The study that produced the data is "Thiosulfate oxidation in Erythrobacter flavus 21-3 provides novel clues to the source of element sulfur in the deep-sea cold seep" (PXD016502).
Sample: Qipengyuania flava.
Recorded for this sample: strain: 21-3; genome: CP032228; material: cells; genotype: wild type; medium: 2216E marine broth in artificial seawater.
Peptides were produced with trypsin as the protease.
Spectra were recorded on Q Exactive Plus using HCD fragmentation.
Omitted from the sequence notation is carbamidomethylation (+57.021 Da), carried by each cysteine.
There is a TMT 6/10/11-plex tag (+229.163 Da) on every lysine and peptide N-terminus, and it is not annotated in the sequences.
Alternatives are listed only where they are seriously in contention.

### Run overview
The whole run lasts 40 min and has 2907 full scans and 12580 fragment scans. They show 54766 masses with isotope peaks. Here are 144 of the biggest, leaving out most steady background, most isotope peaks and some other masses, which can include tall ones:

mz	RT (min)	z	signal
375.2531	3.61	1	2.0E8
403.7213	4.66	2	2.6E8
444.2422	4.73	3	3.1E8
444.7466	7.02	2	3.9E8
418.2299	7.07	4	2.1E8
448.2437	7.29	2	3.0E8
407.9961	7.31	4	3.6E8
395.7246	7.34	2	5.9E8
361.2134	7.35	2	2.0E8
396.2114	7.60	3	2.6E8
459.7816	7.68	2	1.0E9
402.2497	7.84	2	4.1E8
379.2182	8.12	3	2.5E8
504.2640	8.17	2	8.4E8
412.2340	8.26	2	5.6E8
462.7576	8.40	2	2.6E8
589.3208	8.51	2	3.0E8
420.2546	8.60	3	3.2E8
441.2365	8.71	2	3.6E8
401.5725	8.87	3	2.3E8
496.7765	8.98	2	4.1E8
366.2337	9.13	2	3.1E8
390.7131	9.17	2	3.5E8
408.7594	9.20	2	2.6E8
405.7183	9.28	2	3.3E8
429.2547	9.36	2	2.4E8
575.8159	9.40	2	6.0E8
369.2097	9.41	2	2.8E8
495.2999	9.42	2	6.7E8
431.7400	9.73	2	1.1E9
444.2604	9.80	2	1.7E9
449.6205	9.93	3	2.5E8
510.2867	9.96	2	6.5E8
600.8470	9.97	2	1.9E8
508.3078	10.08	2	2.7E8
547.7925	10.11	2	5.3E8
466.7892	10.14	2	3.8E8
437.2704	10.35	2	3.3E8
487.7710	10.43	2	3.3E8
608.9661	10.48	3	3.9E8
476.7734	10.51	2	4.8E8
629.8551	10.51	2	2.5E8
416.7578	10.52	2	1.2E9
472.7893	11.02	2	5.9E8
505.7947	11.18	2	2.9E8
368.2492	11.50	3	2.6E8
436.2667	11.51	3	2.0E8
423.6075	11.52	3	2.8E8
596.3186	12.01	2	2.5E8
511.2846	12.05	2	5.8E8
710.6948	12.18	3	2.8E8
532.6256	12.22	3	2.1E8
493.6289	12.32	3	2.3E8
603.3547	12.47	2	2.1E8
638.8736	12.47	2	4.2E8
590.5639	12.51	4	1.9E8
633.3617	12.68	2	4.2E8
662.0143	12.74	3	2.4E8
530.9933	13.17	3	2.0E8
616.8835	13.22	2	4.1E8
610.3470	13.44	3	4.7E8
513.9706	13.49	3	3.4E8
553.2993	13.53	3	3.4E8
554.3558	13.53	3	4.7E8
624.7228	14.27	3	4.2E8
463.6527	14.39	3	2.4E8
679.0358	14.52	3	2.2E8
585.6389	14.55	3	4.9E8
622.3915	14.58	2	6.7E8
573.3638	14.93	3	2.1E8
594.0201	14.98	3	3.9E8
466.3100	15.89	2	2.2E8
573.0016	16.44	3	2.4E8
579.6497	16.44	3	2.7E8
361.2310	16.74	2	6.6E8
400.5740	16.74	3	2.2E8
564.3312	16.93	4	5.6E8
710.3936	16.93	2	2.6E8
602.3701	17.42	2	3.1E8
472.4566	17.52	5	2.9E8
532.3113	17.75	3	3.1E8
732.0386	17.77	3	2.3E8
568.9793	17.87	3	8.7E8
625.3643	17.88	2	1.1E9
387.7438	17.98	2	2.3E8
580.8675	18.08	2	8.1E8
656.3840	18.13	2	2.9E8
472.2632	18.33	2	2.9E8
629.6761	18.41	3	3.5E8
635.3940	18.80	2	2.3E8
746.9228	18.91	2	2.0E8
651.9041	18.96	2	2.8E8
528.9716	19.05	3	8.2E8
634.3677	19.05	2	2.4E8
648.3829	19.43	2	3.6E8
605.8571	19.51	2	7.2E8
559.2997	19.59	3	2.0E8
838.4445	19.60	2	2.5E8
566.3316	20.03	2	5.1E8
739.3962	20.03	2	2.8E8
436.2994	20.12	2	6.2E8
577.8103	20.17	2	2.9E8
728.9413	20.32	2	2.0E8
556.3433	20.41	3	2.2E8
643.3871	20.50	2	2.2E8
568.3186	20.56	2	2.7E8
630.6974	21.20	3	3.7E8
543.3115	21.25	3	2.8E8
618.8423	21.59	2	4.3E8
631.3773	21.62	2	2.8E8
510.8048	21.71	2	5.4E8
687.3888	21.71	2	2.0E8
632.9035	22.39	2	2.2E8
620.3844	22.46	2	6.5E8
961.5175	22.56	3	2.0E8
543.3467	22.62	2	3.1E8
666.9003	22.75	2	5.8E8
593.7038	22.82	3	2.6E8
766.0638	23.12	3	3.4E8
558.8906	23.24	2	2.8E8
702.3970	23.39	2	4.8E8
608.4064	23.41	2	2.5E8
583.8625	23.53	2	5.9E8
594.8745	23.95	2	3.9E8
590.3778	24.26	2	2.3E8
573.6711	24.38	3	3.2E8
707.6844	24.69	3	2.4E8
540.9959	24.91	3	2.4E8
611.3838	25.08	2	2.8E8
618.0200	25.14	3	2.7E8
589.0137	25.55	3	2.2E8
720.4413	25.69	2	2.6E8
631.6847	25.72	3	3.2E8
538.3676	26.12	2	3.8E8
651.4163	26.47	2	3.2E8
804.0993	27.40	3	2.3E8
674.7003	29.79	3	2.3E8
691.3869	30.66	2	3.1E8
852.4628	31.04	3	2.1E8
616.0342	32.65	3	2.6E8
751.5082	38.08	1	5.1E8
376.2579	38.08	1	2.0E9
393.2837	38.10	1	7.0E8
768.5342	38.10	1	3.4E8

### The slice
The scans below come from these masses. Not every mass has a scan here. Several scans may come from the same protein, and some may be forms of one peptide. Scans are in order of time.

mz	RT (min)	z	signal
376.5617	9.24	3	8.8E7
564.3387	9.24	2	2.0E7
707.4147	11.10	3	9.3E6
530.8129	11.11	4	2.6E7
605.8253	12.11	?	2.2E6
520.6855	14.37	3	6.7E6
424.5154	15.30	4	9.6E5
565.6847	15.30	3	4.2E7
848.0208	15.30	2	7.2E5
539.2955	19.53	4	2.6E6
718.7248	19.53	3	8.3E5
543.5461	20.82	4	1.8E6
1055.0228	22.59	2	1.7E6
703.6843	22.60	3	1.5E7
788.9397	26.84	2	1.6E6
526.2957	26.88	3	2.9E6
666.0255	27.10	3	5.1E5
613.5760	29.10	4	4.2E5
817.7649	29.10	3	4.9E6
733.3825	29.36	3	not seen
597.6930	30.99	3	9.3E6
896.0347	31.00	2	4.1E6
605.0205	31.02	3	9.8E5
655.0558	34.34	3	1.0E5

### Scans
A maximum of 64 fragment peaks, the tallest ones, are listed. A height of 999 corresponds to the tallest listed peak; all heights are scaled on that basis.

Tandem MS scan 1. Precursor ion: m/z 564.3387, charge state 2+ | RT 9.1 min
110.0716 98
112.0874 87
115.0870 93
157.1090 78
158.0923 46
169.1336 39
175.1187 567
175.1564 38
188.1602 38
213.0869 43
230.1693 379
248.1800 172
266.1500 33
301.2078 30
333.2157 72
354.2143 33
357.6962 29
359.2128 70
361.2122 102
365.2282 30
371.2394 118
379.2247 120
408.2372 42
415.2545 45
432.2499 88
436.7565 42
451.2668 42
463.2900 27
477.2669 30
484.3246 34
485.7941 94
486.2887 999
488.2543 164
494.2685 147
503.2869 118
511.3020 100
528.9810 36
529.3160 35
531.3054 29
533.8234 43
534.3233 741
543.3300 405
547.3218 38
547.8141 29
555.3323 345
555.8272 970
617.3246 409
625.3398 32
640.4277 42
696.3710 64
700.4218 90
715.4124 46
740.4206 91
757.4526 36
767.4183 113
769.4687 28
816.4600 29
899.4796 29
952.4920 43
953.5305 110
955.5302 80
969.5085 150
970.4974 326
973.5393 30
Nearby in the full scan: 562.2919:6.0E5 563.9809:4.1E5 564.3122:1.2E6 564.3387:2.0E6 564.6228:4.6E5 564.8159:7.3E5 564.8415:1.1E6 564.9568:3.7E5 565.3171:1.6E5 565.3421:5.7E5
Marked peaks: 175.1187 (y1), 371.2394 (y3), 640.4277 (y5), 769.4687 (y6), 359.2128 (b1), 488.2543 (b2), 757.4526 (b4), 379.2247 (b4^2), 157.1090 (y1-H2O), 158.0923 (y1-NH3), 354.2143 (y3-NH3), 740.4206 (b4-NH3), 555.3323 (precursor-H2O^2), 555.8272 (precursor-NH3^2), 112.0874 (imm(R-NH3)), 230.1693 (intact tag)
ID: EELRPVR
Match confidence: 90%

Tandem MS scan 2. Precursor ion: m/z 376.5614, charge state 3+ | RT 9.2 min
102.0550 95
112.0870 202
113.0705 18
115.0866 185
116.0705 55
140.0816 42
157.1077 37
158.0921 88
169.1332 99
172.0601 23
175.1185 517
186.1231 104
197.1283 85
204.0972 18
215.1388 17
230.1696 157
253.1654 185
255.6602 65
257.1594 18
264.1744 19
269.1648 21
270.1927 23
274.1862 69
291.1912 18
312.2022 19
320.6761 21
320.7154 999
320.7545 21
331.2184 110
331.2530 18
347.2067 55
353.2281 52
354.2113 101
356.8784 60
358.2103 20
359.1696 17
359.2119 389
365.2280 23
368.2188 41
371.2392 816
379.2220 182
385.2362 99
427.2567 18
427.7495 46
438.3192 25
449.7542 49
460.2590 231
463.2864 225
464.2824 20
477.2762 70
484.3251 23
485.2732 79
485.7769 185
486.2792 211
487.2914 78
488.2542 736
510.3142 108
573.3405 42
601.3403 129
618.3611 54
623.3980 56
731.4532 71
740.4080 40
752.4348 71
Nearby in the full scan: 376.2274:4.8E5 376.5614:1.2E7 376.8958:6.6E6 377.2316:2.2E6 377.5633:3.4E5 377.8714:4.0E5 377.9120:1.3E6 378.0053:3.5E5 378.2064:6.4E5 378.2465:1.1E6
Same neutral mass as scan 1, in a different charge state and at about the same time. Recurring here: that scan's b1, b2, b4^2, y1 and y3.
Marked peaks: 175.1185 (y1), 274.1862 (y2), 371.2392 (y3), 186.1231 (y3^2), 264.1744 (y4^2), 320.7154 (y5^2), 385.2362 (y6^2), 359.2119 (b1), 488.2542 (b2), 601.3403 (b3), 379.2220 (b4^2), 427.7495 (b5^2), 157.1077 (y1-H2O), 158.0921 (y1-NH3), 257.1594 (y2-NH3), 353.2281 (y3-H2O), 354.2113 (y3-NH3), 510.3142 (y4-NH3), 255.6602 (y4-NH3^2), 623.3980 (y5-NH3), 312.2022 (y5-NH3^2), 752.4348 (y6-NH3), 740.4080 (b4-NH3), 331.2184 (a1), 460.2590 (a2), 573.3405 (a3), 169.1332 (int(PV-CO)), 197.1283 (int(PV)), 270.1927 (int(LR)), 102.0550 (imm(E)), 112.0870 (imm(R-NH3)), 230.1696 (intact tag)
ID: EELRPVR
Match confidence: 99%

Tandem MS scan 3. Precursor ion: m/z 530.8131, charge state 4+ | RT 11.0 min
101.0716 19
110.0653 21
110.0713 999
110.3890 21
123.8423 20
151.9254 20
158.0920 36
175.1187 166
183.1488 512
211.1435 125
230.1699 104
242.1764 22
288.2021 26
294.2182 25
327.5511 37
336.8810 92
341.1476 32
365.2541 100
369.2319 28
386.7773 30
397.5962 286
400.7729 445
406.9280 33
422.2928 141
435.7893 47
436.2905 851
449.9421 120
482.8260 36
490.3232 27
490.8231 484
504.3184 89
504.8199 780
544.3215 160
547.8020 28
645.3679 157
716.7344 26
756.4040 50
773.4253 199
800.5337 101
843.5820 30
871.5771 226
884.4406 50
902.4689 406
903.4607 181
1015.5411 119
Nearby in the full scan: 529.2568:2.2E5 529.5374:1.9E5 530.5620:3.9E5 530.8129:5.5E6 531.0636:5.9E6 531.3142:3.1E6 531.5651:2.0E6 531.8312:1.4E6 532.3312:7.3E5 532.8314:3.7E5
Marked peaks: 175.1187 (y1), 288.2021 (y2), 544.3215 (y5), 645.3679 (y6), 773.4253 (y7), 902.4689 (y8), 1015.5411 (y9), 294.2182 (b1^2), 365.2541 (b3^2), 800.5337 (b4), 400.7729 (b4^2), 871.5771 (b5), 436.2905 (b5^2), 504.8199 (b6^2), 336.8810 (b6^3), 369.2319 (b7^3), 406.9280 (b8^3), 449.9421 (b9^3), 158.0920 (y1-NH3), 756.4040 (y7-NH3), 547.8020 (y10-H2O^2), 843.5820 (a5), 183.1488 (int(PI-CO)), 211.1435 (int(PI)), 101.0716 (imm(Q)), 110.0713 (imm(H)), 230.1699 (intact tag)
ID: KAAAAHPIEQTGAQLR
Match confidence: 99%

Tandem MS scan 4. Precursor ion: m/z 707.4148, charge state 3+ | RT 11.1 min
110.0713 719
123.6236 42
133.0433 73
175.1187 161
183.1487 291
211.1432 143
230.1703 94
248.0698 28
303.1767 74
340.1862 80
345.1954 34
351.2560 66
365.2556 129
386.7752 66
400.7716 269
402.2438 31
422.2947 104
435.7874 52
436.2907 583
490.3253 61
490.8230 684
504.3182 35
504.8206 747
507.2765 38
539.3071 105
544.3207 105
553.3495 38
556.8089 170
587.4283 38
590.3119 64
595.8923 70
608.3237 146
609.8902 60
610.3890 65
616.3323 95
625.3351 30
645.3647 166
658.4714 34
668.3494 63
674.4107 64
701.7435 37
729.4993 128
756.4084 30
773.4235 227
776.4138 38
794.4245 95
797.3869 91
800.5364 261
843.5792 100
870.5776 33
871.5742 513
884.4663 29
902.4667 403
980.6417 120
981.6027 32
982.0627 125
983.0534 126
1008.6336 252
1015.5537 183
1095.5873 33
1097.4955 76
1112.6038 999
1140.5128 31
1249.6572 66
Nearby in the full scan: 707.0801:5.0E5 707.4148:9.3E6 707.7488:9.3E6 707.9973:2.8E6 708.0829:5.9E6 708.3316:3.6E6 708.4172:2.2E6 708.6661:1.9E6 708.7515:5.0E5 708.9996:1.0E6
Same neutral mass as scan 3, at another charge and at about the same time. The peaks in common include scan 3's b5^2, b6^2, y1, y5, y6, y7, y8 and y9.
Marked peaks: 175.1187 (y1), 544.3207 (y5), 645.3647 (y6), 773.4235 (y7), 902.4667 (y8), 1015.5537 (y9), 1112.6038 (y10), 556.8089 (y10^2), 1249.6572 (y11), 625.3351 (y11^2), 587.4283 (b1), 658.4714 (b2), 729.4993 (b3), 365.2556 (b3^2), 800.5364 (b4), 400.7716 (b4^2), 871.5742 (b5), 436.2907 (b5^2), 1008.6336 (b6), 504.8206 (b6^2), 553.3495 (b7^2), 609.8902 (b8^2), 674.4107 (b9^2), 756.4084 (y7-NH3), 884.4663 (y8-H2O), 1095.5873 (y10-NH3), 616.3323 (y11-H2O^2), 843.5792 (a5), 980.6417 (a6), 701.7435 (precursor-NH3^3), 183.1487 (int(PI-CO)), 211.1432 (int(PI)), 340.1862 (int(PIE)), 110.0713 (imm(H)), 230.1703 (intact tag), 610.3890 (b8^2+i)
ID: KAAAAHPIEQTGAQLR
Match confidence: 99%

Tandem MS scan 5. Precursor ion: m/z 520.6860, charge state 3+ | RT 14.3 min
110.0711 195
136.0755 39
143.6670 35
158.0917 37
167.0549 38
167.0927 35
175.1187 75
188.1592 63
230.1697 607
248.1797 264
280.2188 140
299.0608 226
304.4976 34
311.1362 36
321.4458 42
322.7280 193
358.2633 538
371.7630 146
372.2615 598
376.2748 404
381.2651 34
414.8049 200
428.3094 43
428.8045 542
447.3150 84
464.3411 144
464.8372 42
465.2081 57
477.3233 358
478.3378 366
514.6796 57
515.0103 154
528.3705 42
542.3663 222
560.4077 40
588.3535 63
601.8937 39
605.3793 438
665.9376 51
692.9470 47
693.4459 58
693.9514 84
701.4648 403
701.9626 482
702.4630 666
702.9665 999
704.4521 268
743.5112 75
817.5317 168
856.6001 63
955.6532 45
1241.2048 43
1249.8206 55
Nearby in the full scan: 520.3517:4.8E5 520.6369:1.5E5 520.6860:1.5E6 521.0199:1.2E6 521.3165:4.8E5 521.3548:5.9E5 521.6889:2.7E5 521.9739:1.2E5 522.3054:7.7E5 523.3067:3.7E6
Marked peaks: 376.2748 (y1), 477.3233 (y2), 605.3793 (y3), 704.4521 (y4), 817.5317 (y5), 322.7280 (b2^2), 743.5112 (b3), 372.2615 (b3^2), 856.6001 (b4), 428.8045 (b4^2), 478.3378 (b5^2), 542.3663 (b6^2), 358.2633 (y1-H2O), 588.3535 (y3-NH3), 514.6796 (precursor-H2O^3), 515.0103 (precursor-NH3^3), 230.1697 (intact tag)
ID: KGVLVQTK
Match confidence: 99%

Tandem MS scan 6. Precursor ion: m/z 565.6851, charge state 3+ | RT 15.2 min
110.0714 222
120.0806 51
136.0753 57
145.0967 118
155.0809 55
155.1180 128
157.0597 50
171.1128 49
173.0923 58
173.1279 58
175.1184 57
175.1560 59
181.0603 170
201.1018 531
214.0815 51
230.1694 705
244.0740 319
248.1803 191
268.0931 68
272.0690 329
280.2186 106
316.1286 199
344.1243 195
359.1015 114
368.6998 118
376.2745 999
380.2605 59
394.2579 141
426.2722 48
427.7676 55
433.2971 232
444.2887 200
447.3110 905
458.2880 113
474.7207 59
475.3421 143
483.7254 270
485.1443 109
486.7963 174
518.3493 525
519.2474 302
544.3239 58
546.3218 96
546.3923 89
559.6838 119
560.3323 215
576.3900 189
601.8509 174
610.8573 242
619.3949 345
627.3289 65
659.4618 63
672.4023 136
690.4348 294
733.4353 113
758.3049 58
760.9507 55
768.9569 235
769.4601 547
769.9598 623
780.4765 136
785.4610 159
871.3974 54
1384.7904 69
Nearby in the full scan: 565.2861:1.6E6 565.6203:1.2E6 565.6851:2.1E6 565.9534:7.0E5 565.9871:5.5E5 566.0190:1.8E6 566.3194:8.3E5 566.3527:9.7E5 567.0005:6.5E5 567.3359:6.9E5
Marked peaks: 376.2745 (y1), 475.3421 (y2), 576.3900 (y3), 780.4765 (y5), 394.2579 (b3^2), 458.2880 (b5^2), 486.7963 (b6^2), 560.3323 (b7^2), 610.8573 (b8^2), 601.8509 (b8-H2O^2), 559.6838 (precursor-H2O^3), 120.0806 (imm(F)), 230.1694 (intact tag)
ID: KAEGAGFTVK
Match confidence: 99%

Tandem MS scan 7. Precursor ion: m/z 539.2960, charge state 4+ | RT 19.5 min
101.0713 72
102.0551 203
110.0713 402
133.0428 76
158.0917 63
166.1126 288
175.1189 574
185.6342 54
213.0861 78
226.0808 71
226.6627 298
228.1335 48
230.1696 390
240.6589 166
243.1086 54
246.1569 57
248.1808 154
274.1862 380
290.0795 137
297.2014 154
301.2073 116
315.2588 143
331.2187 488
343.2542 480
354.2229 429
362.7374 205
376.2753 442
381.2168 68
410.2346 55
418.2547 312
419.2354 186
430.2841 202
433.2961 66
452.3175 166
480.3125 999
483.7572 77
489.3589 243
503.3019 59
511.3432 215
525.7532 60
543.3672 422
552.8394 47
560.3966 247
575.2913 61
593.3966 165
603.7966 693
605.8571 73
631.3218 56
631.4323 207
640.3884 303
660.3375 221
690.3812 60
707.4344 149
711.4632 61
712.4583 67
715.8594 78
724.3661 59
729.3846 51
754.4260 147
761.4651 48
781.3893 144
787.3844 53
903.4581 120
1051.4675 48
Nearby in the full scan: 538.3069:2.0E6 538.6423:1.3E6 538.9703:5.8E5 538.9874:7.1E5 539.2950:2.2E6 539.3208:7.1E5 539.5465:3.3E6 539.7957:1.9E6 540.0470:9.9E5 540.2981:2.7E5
Marked peaks: 175.1189 (y1), 331.2187 (y2), 166.1126 (y2^2), 381.2168 (y6^2), 525.7532 (y8^2), 575.2913 (y9^2), 603.7966 (y10^2), 660.3375 (y11^2), 724.3661 (y12^2), 781.3893 (y13^2), 343.2542 (b1), 480.3125 (b2), 240.6589 (b2^2), 593.3966 (b3), 297.2014 (b3^2), 707.4344 (b4), 354.2229 (b4^2), 418.2547 (b5^2), 503.3019 (b7^2), 552.8394 (b8^2), 158.0917 (y1-NH3), 631.3218 (y5-NH3), 715.8594 (y12-NH3^2), 315.2588 (a1), 452.3175 (a2), 228.1335 (int(LN)), 243.1086 (int(NQ)), 290.0795 (int(CE)), 101.0713 (imm(Q)), 102.0551 (imm(E)), 110.0713 (imm(H)), 133.0428 (imm(C(cam))), 230.1696 (intact tag)
ID: LHLNQIGVCEITTDRR
Match confidence: 99%

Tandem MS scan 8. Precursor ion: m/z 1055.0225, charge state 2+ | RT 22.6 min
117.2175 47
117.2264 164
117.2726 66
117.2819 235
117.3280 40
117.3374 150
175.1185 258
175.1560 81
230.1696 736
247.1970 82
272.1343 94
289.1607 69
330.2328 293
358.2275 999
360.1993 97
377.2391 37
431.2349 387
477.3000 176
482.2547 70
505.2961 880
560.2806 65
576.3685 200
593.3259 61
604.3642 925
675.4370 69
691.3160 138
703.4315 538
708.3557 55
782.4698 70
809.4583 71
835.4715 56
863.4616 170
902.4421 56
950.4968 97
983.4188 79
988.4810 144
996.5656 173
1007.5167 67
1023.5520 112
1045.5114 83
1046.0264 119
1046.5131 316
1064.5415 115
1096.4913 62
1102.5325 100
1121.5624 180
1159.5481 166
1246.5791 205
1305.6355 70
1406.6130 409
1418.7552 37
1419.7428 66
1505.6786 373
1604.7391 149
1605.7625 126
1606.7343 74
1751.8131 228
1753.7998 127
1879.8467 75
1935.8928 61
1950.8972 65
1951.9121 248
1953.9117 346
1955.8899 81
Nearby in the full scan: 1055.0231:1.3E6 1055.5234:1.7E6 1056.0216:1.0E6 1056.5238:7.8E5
Marked peaks: 175.1185 (y1), 289.1607 (y2), 360.1993 (y3), 431.2349 (y4), 560.2806 (y5), 691.3160 (y6), 988.4810 (y9), 1045.5114 (y10), 1102.5325 (y11), 1159.5481 (y12), 1246.5791 (y13), 1406.6130 (y14), 1505.6786 (y15), 1604.7391 (y16), 1751.8131 (y17), 358.2275 (b1), 505.2961 (b2), 604.3642 (b3), 703.4315 (b4), 863.4616 (b5), 950.4968 (b6), 1007.5167 (b7), 1064.5415 (b8), 1121.5624 (b9), 1305.6355 (b11), 272.1343 (y2-NH3), 330.2328 (a1), 477.3000 (a2), 576.3685 (a3), 675.4370 (a4), 835.4715 (a5), 1046.0264 (precursor-H2O^2), 1046.5131 (precursor-NH3^2), 230.1696 (intact tag)
ID: QFVVCSGGGPSIMEAANR
Match confidence: 99%

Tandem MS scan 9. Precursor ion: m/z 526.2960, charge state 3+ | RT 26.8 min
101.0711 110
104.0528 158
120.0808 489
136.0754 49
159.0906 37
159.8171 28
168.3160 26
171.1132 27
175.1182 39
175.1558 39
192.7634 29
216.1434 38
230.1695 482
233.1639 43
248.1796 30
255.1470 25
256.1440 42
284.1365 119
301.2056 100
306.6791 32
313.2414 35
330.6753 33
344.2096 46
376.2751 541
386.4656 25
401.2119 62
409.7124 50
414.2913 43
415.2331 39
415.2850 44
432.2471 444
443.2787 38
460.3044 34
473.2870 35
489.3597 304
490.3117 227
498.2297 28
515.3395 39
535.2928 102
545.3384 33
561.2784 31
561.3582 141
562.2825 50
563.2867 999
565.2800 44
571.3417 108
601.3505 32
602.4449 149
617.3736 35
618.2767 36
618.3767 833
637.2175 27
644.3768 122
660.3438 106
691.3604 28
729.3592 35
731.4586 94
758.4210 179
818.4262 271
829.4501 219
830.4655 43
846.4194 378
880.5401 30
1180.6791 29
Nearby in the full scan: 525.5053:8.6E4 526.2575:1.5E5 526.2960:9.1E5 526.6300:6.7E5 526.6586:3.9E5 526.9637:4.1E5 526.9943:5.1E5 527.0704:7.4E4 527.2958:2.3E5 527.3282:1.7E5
Marked peaks: 376.2751 (y1), 490.3117 (y2), 561.3582 (y3), 618.3767 (y4), 731.4586 (y5), 301.2056 (b1), 432.2471 (b2), 563.2867 (b3), 660.3438 (b4), 846.4194 (b5), 473.2870 (y2-NH3), 601.3505 (y4-NH3), 535.2928 (a3), 818.4262 (a5), 171.1132 (int(IG)), 256.1440 (int(PW-CO)), 284.1365 (int(PW)), 104.0528 (imm(M)), 159.0906 (imm(W)), 230.1695 (intact tag)
ID: AMMPWIGANK
Match confidence: 99%
Probably mixed in: IATENAFLLK, 3+, precursor 526.66. Ions: 414.2913 (b2), 489.3597 (y2), 515.3395 (b3), 602.4449 (y3), 644.3768 (b4), 758.4210 (b5)

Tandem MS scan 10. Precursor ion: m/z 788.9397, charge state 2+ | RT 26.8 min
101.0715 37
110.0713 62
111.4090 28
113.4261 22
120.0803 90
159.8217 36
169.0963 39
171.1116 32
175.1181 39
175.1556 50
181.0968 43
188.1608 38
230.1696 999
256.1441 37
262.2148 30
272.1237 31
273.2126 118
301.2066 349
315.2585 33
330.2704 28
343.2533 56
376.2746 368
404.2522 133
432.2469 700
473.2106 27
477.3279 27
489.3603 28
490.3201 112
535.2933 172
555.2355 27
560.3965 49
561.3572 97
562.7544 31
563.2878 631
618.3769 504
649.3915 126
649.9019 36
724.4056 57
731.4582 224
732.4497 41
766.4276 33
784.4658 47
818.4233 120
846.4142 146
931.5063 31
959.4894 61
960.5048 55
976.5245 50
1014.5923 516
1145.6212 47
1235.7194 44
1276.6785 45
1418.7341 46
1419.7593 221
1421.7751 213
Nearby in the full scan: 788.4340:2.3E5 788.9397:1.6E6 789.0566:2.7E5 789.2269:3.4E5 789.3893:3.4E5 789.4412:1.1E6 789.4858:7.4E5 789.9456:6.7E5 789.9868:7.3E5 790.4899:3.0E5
The same neutral mass as scan 9, in a different charge state and at about the same time. Recurring here: scan 9's b2, b3, b5, y1, y2, y3, y4 and y5.
Marked peaks: 376.2746 (y1), 490.3201 (y2), 561.3572 (y3), 618.3769 (y4), 731.4582 (y5), 1014.5923 (y7), 1145.6212 (y8), 1276.6785 (y9), 301.2066 (b1), 432.2469 (b2), 563.2878 (b3), 846.4142 (b5), 959.4894 (b6), 273.2126 (a1), 404.2522 (a2), 535.2933 (a3), 818.4233 (a5), 931.5063 (a6), 171.1116 (int(IG)), 230.1696 (intact tag)
ID: AMMPWIGANK
Match confidence: 99%

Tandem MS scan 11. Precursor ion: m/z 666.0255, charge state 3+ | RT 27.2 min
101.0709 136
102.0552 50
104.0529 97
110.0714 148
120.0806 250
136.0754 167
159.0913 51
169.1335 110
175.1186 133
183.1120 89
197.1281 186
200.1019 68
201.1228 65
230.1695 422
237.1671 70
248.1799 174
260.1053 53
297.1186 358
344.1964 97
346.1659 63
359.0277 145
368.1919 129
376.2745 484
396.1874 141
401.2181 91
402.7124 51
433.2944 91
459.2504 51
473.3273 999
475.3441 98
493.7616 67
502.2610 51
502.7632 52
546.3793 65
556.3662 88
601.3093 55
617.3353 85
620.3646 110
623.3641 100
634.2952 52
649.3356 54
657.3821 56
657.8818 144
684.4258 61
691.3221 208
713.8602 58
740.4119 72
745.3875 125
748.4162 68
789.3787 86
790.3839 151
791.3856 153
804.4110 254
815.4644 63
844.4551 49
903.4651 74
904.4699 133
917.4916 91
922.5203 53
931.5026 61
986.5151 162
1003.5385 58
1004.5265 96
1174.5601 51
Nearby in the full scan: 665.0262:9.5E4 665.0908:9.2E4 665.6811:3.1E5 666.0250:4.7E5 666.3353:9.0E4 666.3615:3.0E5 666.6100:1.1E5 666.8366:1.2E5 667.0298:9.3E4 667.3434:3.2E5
Marked peaks: 376.2745 (y1), 473.3273 (y2), 237.1671 (y2^2), 620.3646 (y3), 748.4162 (y4), 691.3221 (b4), 804.4110 (b5), 917.4916 (b6), 1004.5265 (b7), 556.3662 (y3-CH4SO), 684.4258 (y4-CH4SO), 815.4644 (y5-CH4SO), 740.4119 (b5-CH4SO), 986.5151 (b7-H2O), 101.0709 (imm(Q)), 102.0552 (imm(E)), 104.0529 (imm(M)), 230.1695 (intact tag)
ID: M(+15.99)QEGILSLMQM(+15.99)PK
Match confidence: 98%

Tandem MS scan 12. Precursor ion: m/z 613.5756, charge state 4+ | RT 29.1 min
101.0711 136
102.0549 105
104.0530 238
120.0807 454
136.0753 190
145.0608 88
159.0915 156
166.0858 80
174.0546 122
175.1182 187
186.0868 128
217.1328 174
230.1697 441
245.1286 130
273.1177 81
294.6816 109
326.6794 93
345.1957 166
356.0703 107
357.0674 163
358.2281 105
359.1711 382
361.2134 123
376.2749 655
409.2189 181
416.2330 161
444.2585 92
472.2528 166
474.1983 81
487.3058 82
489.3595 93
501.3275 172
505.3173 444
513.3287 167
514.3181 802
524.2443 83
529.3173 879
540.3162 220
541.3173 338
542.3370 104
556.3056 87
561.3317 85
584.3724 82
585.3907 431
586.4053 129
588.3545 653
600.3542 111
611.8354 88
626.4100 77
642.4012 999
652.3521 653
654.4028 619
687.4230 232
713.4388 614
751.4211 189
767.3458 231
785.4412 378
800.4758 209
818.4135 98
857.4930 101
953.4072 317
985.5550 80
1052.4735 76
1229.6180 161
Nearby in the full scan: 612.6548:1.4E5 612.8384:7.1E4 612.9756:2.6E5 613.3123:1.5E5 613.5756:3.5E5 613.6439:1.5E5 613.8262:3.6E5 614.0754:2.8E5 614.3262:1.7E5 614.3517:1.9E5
Marked peaks: 376.2749 (y1), 505.3173 (y2), 652.3521 (y3), 326.6794 (y3^2), 751.4211 (y4), 611.8354 (y8^2), 416.2330 (b2), 529.3173 (b3), 642.4012 (b4), 713.4388 (b5), 800.4758 (b6), 857.4930 (b7), 985.5550 (b8), 1229.6180 (b10), 487.3058 (y2-H2O), 588.3545 (y3-CH4SO), 294.6816 (y3-CH4SO^2), 687.4230 (y4-CH4SO), 501.3275 (a3), 145.0608 (int(SG)), 186.0868 (int(GQ)), 217.1328 (int(PF-CO)), 245.1286 (int(PF)), 273.1177 (int(SGQ)), 359.1711 (int(PFN)), 472.2528 (int(PFNL)), 474.1983 (int(DPFN)), 101.0711 (imm(Q)), 102.0549 (imm(E)), 104.0530 (imm(M)), 120.0807 (imm(F)), 230.1697 (intact tag)
ID: EGLLASGQEDPFNLVM(+15.99)EK
Match confidence: 99%

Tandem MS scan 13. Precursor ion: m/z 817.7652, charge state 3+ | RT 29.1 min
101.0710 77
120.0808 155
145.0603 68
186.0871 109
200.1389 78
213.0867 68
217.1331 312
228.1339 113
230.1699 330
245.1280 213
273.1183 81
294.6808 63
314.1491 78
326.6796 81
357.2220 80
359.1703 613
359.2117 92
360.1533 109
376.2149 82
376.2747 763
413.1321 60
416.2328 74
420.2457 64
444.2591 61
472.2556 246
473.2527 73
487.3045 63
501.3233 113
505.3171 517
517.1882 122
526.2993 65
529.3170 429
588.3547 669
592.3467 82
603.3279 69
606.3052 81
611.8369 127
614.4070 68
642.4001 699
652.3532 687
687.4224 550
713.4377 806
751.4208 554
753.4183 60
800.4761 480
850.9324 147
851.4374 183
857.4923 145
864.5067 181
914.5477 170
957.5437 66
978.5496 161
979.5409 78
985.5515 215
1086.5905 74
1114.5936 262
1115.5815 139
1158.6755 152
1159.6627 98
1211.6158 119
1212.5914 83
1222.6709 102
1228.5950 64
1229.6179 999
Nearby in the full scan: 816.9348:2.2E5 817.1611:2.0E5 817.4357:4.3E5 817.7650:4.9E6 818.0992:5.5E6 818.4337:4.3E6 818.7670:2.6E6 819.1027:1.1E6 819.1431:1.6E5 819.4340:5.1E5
The same neutral mass as scan 12, at another charge and at about the same time. The peaks in common include that scan's b8, b10, y1, y2, y3, y3^2, y4 and y8^2.
Marked peaks: 376.2747 (y1), 505.3171 (y2), 652.3532 (y3), 326.6796 (y3^2), 751.4208 (y4), 376.2149 (y4^2), 864.5067 (y5), 978.5496 (y6), 1222.6709 (y8), 611.8369 (y8^2), 359.2117 (b1), 416.2328 (b2), 529.3170 (b3), 642.4001 (b4), 713.4377 (b5), 800.4761 (b6), 857.4923 (b7), 985.5515 (b8), 1114.5936 (b9), 1229.6179 (b10), 487.3045 (y2-H2O), 588.3547 (y3-CH4SO), 294.6808 (y3-CH4SO^2), 687.4224 (y4-CH4SO), 914.5477 (y6-CH4SO), 1158.6755 (y8-CH4SO), 603.3279 (y8-NH3^2), 1211.6158 (b10-H2O), 1212.5914 (b10-NH3), 501.3233 (a3), 614.4070 (a4), 1086.5905 (a9), 145.0603 (int(SG)), 186.0871 (int(GQ)), 200.1389 (int(NL-CO)), 213.0867 (int(DP)), 217.1331 (int(PF-CO)), 228.1339 (int(NL)), 245.1280 (int(PF)), 273.1183 (int(SGQ)), 359.1703 (int(PFN)), 360.1533 (int(DPF)), 472.2556 (int(PFNL)), 101.0710 (imm(Q)), 120.0808 (imm(F)), 230.1699 (intact tag)
ID: EGLLASGQEDPFNLVM(+15.99)EK
Match confidence: 99%

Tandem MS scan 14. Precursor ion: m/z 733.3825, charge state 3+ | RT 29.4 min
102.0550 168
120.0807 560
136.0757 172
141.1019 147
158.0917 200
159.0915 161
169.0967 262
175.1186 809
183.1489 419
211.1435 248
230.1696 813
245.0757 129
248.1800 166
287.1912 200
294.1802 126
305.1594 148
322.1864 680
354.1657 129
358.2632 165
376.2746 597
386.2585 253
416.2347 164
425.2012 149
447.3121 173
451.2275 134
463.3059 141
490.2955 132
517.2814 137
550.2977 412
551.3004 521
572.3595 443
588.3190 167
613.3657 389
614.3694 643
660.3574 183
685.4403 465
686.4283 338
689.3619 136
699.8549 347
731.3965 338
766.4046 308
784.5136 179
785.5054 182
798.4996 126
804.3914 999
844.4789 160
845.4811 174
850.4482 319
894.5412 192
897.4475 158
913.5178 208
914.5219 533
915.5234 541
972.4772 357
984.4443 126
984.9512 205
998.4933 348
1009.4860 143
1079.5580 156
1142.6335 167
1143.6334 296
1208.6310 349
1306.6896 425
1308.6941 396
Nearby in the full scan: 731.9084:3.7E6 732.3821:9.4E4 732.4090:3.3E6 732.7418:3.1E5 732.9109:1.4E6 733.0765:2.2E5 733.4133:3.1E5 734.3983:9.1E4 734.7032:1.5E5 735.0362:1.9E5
Marked peaks: 376.2746 (y1), 463.3059 (y2), 490.2955 (b2), 766.4046 (b4), 1009.4860 (b6), 358.2632 (y1-H2O), 804.3914 (y5-NH3), 102.0550 (imm(E)), 120.0807 (imm(F)), 230.1696 (intact tag)
ID: M(+15.99)IFEDQLAALENDSK
Match confidence: 30%
Probably mixed in: GVLDAIDVEFR, 2+, precursor 731.91. Ions: 175.1186 (y1), 322.1864 (y2), 386.2585 (b2), 451.2275 (y3), 550.2977 (y4), 614.3694 (b4), 913.5178 (b7)

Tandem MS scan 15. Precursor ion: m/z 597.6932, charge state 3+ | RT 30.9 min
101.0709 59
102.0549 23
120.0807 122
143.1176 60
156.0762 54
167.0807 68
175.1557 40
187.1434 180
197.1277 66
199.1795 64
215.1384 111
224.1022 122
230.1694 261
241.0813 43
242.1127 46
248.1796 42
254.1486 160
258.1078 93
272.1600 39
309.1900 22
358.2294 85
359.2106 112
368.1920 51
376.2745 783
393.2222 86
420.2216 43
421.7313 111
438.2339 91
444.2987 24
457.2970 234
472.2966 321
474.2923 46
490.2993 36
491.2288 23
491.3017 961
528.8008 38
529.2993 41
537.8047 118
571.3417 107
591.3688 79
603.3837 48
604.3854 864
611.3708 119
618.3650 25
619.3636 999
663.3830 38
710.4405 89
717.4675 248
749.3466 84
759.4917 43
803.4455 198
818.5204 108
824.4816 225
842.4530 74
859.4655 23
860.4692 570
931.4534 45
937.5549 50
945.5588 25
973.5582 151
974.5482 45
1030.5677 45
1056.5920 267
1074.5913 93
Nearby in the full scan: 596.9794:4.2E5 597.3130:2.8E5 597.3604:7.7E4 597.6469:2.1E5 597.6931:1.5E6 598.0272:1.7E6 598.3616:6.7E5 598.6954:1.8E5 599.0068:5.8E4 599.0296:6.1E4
Marked peaks: 376.2745 (y1), 491.3017 (y2), 604.3854 (y3), 717.4675 (y4), 818.5204 (y5), 359.2106 (b1), 472.2966 (b2), 619.3636 (b3), 803.4455 (b5), 860.4692 (b6), 973.5582 (b7), 1074.5913 (b8), 457.2970 (y6-H2O^2), 842.4530 (b6-H2O), 1056.5920 (b8-H2O), 444.2987 (a2), 591.3688 (a3), 945.5588 (a7), 187.1434 (int(LT-CO)), 197.1277 (int(LT-H2O)), 215.1384 (int(LT)), 224.1022 (int(PSG-H2O)), 242.1127 (int(PSG)), 254.1486 (int(GLT-H2O)), 272.1600 (int(GLT)), 102.0549 (imm(E)), 120.0807 (imm(F)), 230.1694 (intact tag)
ID: ELFPSGLTLLDK
Match confidence: 99%

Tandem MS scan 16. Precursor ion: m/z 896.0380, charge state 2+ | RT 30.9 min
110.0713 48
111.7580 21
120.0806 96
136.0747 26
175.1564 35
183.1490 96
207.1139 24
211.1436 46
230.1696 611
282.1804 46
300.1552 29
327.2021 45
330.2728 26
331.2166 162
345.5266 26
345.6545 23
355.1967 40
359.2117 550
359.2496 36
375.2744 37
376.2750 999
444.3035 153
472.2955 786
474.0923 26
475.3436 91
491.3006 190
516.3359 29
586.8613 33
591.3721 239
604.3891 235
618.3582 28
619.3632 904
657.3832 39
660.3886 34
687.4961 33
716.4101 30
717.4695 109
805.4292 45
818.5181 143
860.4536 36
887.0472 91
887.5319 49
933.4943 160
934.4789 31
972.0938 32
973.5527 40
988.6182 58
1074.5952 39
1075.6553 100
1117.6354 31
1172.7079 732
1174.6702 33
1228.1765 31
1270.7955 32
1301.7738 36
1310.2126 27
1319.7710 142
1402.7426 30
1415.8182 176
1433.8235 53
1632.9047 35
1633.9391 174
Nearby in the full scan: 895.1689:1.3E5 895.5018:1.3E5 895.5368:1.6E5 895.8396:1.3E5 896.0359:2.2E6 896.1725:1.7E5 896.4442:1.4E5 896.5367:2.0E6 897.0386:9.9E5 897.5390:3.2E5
The same neutral mass as scan 15, at another charge and at about the same time. Recurring here: that scan's b3, b7, b8, y1, y2, y3, y4 and y5.
Marked peaks: 376.2750 (y1), 491.3006 (y2), 604.3891 (y3), 717.4695 (y4), 818.5181 (y5), 988.6182 (y7), 1075.6553 (y8), 1172.7079 (y9), 586.8613 (y9^2), 1319.7710 (y10), 660.3886 (y10^2), 359.2117 (b1), 472.2955 (b2), 619.3632 (b3), 716.4101 (b4), 973.5527 (b7), 1074.5952 (b8), 359.2496 (y1-NH3), 1301.7738 (y10-H2O), 331.2166 (a1), 444.3035 (a2), 591.3721 (a3), 887.5319 (precursor-NH3^2), 355.1967 (int(PSGL)), 120.0806 (imm(F)), 230.1696 (intact tag)
ID: ELFPSGLTLLDK
Match confidence: 99%

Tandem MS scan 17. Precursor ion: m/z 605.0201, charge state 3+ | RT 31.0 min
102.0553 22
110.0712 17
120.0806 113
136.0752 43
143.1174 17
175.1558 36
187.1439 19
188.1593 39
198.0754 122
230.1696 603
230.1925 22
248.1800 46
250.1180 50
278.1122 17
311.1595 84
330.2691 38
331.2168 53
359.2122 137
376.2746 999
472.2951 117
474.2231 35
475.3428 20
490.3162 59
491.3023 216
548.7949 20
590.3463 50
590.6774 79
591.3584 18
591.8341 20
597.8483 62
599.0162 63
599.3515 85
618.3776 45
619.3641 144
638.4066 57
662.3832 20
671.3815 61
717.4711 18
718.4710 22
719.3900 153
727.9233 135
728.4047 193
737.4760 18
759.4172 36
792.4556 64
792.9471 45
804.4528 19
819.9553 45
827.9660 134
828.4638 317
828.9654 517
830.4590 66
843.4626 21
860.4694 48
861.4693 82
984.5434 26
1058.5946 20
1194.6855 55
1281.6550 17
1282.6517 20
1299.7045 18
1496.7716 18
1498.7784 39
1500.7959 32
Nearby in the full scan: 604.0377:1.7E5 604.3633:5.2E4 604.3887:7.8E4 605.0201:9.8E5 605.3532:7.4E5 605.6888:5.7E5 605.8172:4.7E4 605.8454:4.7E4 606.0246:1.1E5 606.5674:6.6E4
Marked peaks: no ion series assigned
ID: no confident match

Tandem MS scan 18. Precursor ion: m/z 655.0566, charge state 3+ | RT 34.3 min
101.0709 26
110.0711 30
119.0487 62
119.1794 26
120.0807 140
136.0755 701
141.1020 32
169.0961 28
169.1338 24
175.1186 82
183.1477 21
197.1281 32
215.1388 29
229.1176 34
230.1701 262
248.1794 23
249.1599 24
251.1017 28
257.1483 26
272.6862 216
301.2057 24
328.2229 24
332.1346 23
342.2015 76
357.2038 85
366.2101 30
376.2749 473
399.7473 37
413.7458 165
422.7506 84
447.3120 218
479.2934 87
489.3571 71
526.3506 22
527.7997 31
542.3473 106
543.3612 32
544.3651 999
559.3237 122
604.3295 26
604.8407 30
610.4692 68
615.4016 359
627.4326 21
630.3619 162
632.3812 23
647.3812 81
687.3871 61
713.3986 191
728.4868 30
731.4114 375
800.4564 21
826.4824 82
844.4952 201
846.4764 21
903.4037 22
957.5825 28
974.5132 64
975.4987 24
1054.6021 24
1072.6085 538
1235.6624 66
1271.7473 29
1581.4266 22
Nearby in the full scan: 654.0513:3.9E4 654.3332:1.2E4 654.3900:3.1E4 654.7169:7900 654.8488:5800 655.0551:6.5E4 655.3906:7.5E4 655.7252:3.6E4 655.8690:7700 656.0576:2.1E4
Marked peaks: 376.2749 (y1), 447.3120 (y2), 544.3651 (y3), 272.6862 (y3^2), 615.4016 (y4), 728.4868 (y5), 559.3237 (b3), 630.3619 (b4), 731.4114 (b5), 844.4952 (b6), 957.5825 (b7), 1072.6085 (b8), 1235.6624 (b9), 526.3506 (y3-H2O), 713.3986 (b5-H2O), 826.4824 (b6-H2O), 1054.6021 (b8-H2O), 141.1020 (int(AP-CO)), 169.0961 (int(AP)), 197.1281 (int(TL-H2O)), 215.1388 (int(TL)), 229.1176 (int(LD)), 328.2229 (int(TLL)), 342.2015 (int(LLD)), 136.0755 (imm(Y)), 230.1701 (intact tag)
ID: DTLATLLDYLAPAK
Match confidence: 99%

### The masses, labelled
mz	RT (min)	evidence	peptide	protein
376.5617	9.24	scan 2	EELRPVR	AMP nucleosidase (A0A222ESS8)
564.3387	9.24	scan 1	EELRPVR	AMP nucleosidase (A0A222ESS8)
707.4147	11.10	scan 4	KAAAAHPIEQTGAQLR	ilvC
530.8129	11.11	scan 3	KAAAAHPIEQTGAQLR	ilvC
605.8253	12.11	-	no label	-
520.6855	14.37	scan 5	KGVLVQTK	cysN
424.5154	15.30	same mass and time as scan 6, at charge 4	KAEGAGFTVK	ilvC
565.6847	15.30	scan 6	KAEGAGFTVK	ilvC
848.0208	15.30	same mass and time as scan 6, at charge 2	KAEGAGFTVK	ilvC
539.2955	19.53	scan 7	LHLNQIGVCEITTDRR	cysN
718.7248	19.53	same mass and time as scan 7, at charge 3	LHLNQIGVCEITTDRR	cysN
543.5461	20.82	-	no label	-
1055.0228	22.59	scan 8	QFVVCSGGGPSIMEAANR	AMP nucleosidase (A0A222ESS8)
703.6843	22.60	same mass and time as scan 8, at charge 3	QFVVCSGGGPSIMEAANR	AMP nucleosidase (A0A222ESS8)
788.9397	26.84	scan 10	AMMPWIGANK	ilvC
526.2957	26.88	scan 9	AMMPWIGANK	ilvC
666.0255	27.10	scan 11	M(+15.99)QEGILSLMQM(+15.99)PK	accD
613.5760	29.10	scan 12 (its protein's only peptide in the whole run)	EGLLASGQEDPFNLVM(+15.99)EK	8-amino-7-oxononanoate synthase (A0A222ESH5) (rests on one peptide)
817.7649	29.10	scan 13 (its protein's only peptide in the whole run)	EGLLASGQEDPFNLVM(+15.99)EK	8-amino-7-oxononanoate synthase (A0A222ESH5) (rests on one peptide)
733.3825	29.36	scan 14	M(+15.99)IFEDQLAALENDSK (only a guess)	cysN, if the peptide is right
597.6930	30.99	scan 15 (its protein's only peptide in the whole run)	ELFPSGLTLLDK	mipZ (rests on one peptide)
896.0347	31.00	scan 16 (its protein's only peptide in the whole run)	ELFPSGLTLLDK	mipZ (rests on one peptide)
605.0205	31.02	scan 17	no label	-
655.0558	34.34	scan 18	DTLATLLDYLAPAK	accD

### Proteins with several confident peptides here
- Scans 1, 2 and 8: 2 peptides of AMP nucleosidase (D0Y83_15510, A0A222ESS8, Qipengyuania flava). These scans cover residues 65-71 and 156-173 of its 306 residues.
- Scans 3, 4, 6, 9 and 10: 3 peptides of Ketol-acid reductoisomerase (NADP(+)) (ilvC, A0A222EV84, Qipengyuania flava). These scans cover residues 56-65 and 312-337 of its 344 residues.
- Scans 5 and 7: 2 peptides of Multifunctional fusion protein (cysN, A0A3T1CL79, Qipengyuania flava). These scans cover residues 143-150 and 393-408 of its 639 residues. Scan 14 may belong here too.
- Scans 11 and 18: 2 peptides of Acetyl-coenzyme A carboxylase carboxyl transferase subunit beta (accD, A0A222EUV6, Qipengyuania flava). These scans cover residues 166-178 and 267-280 of its 282 residues.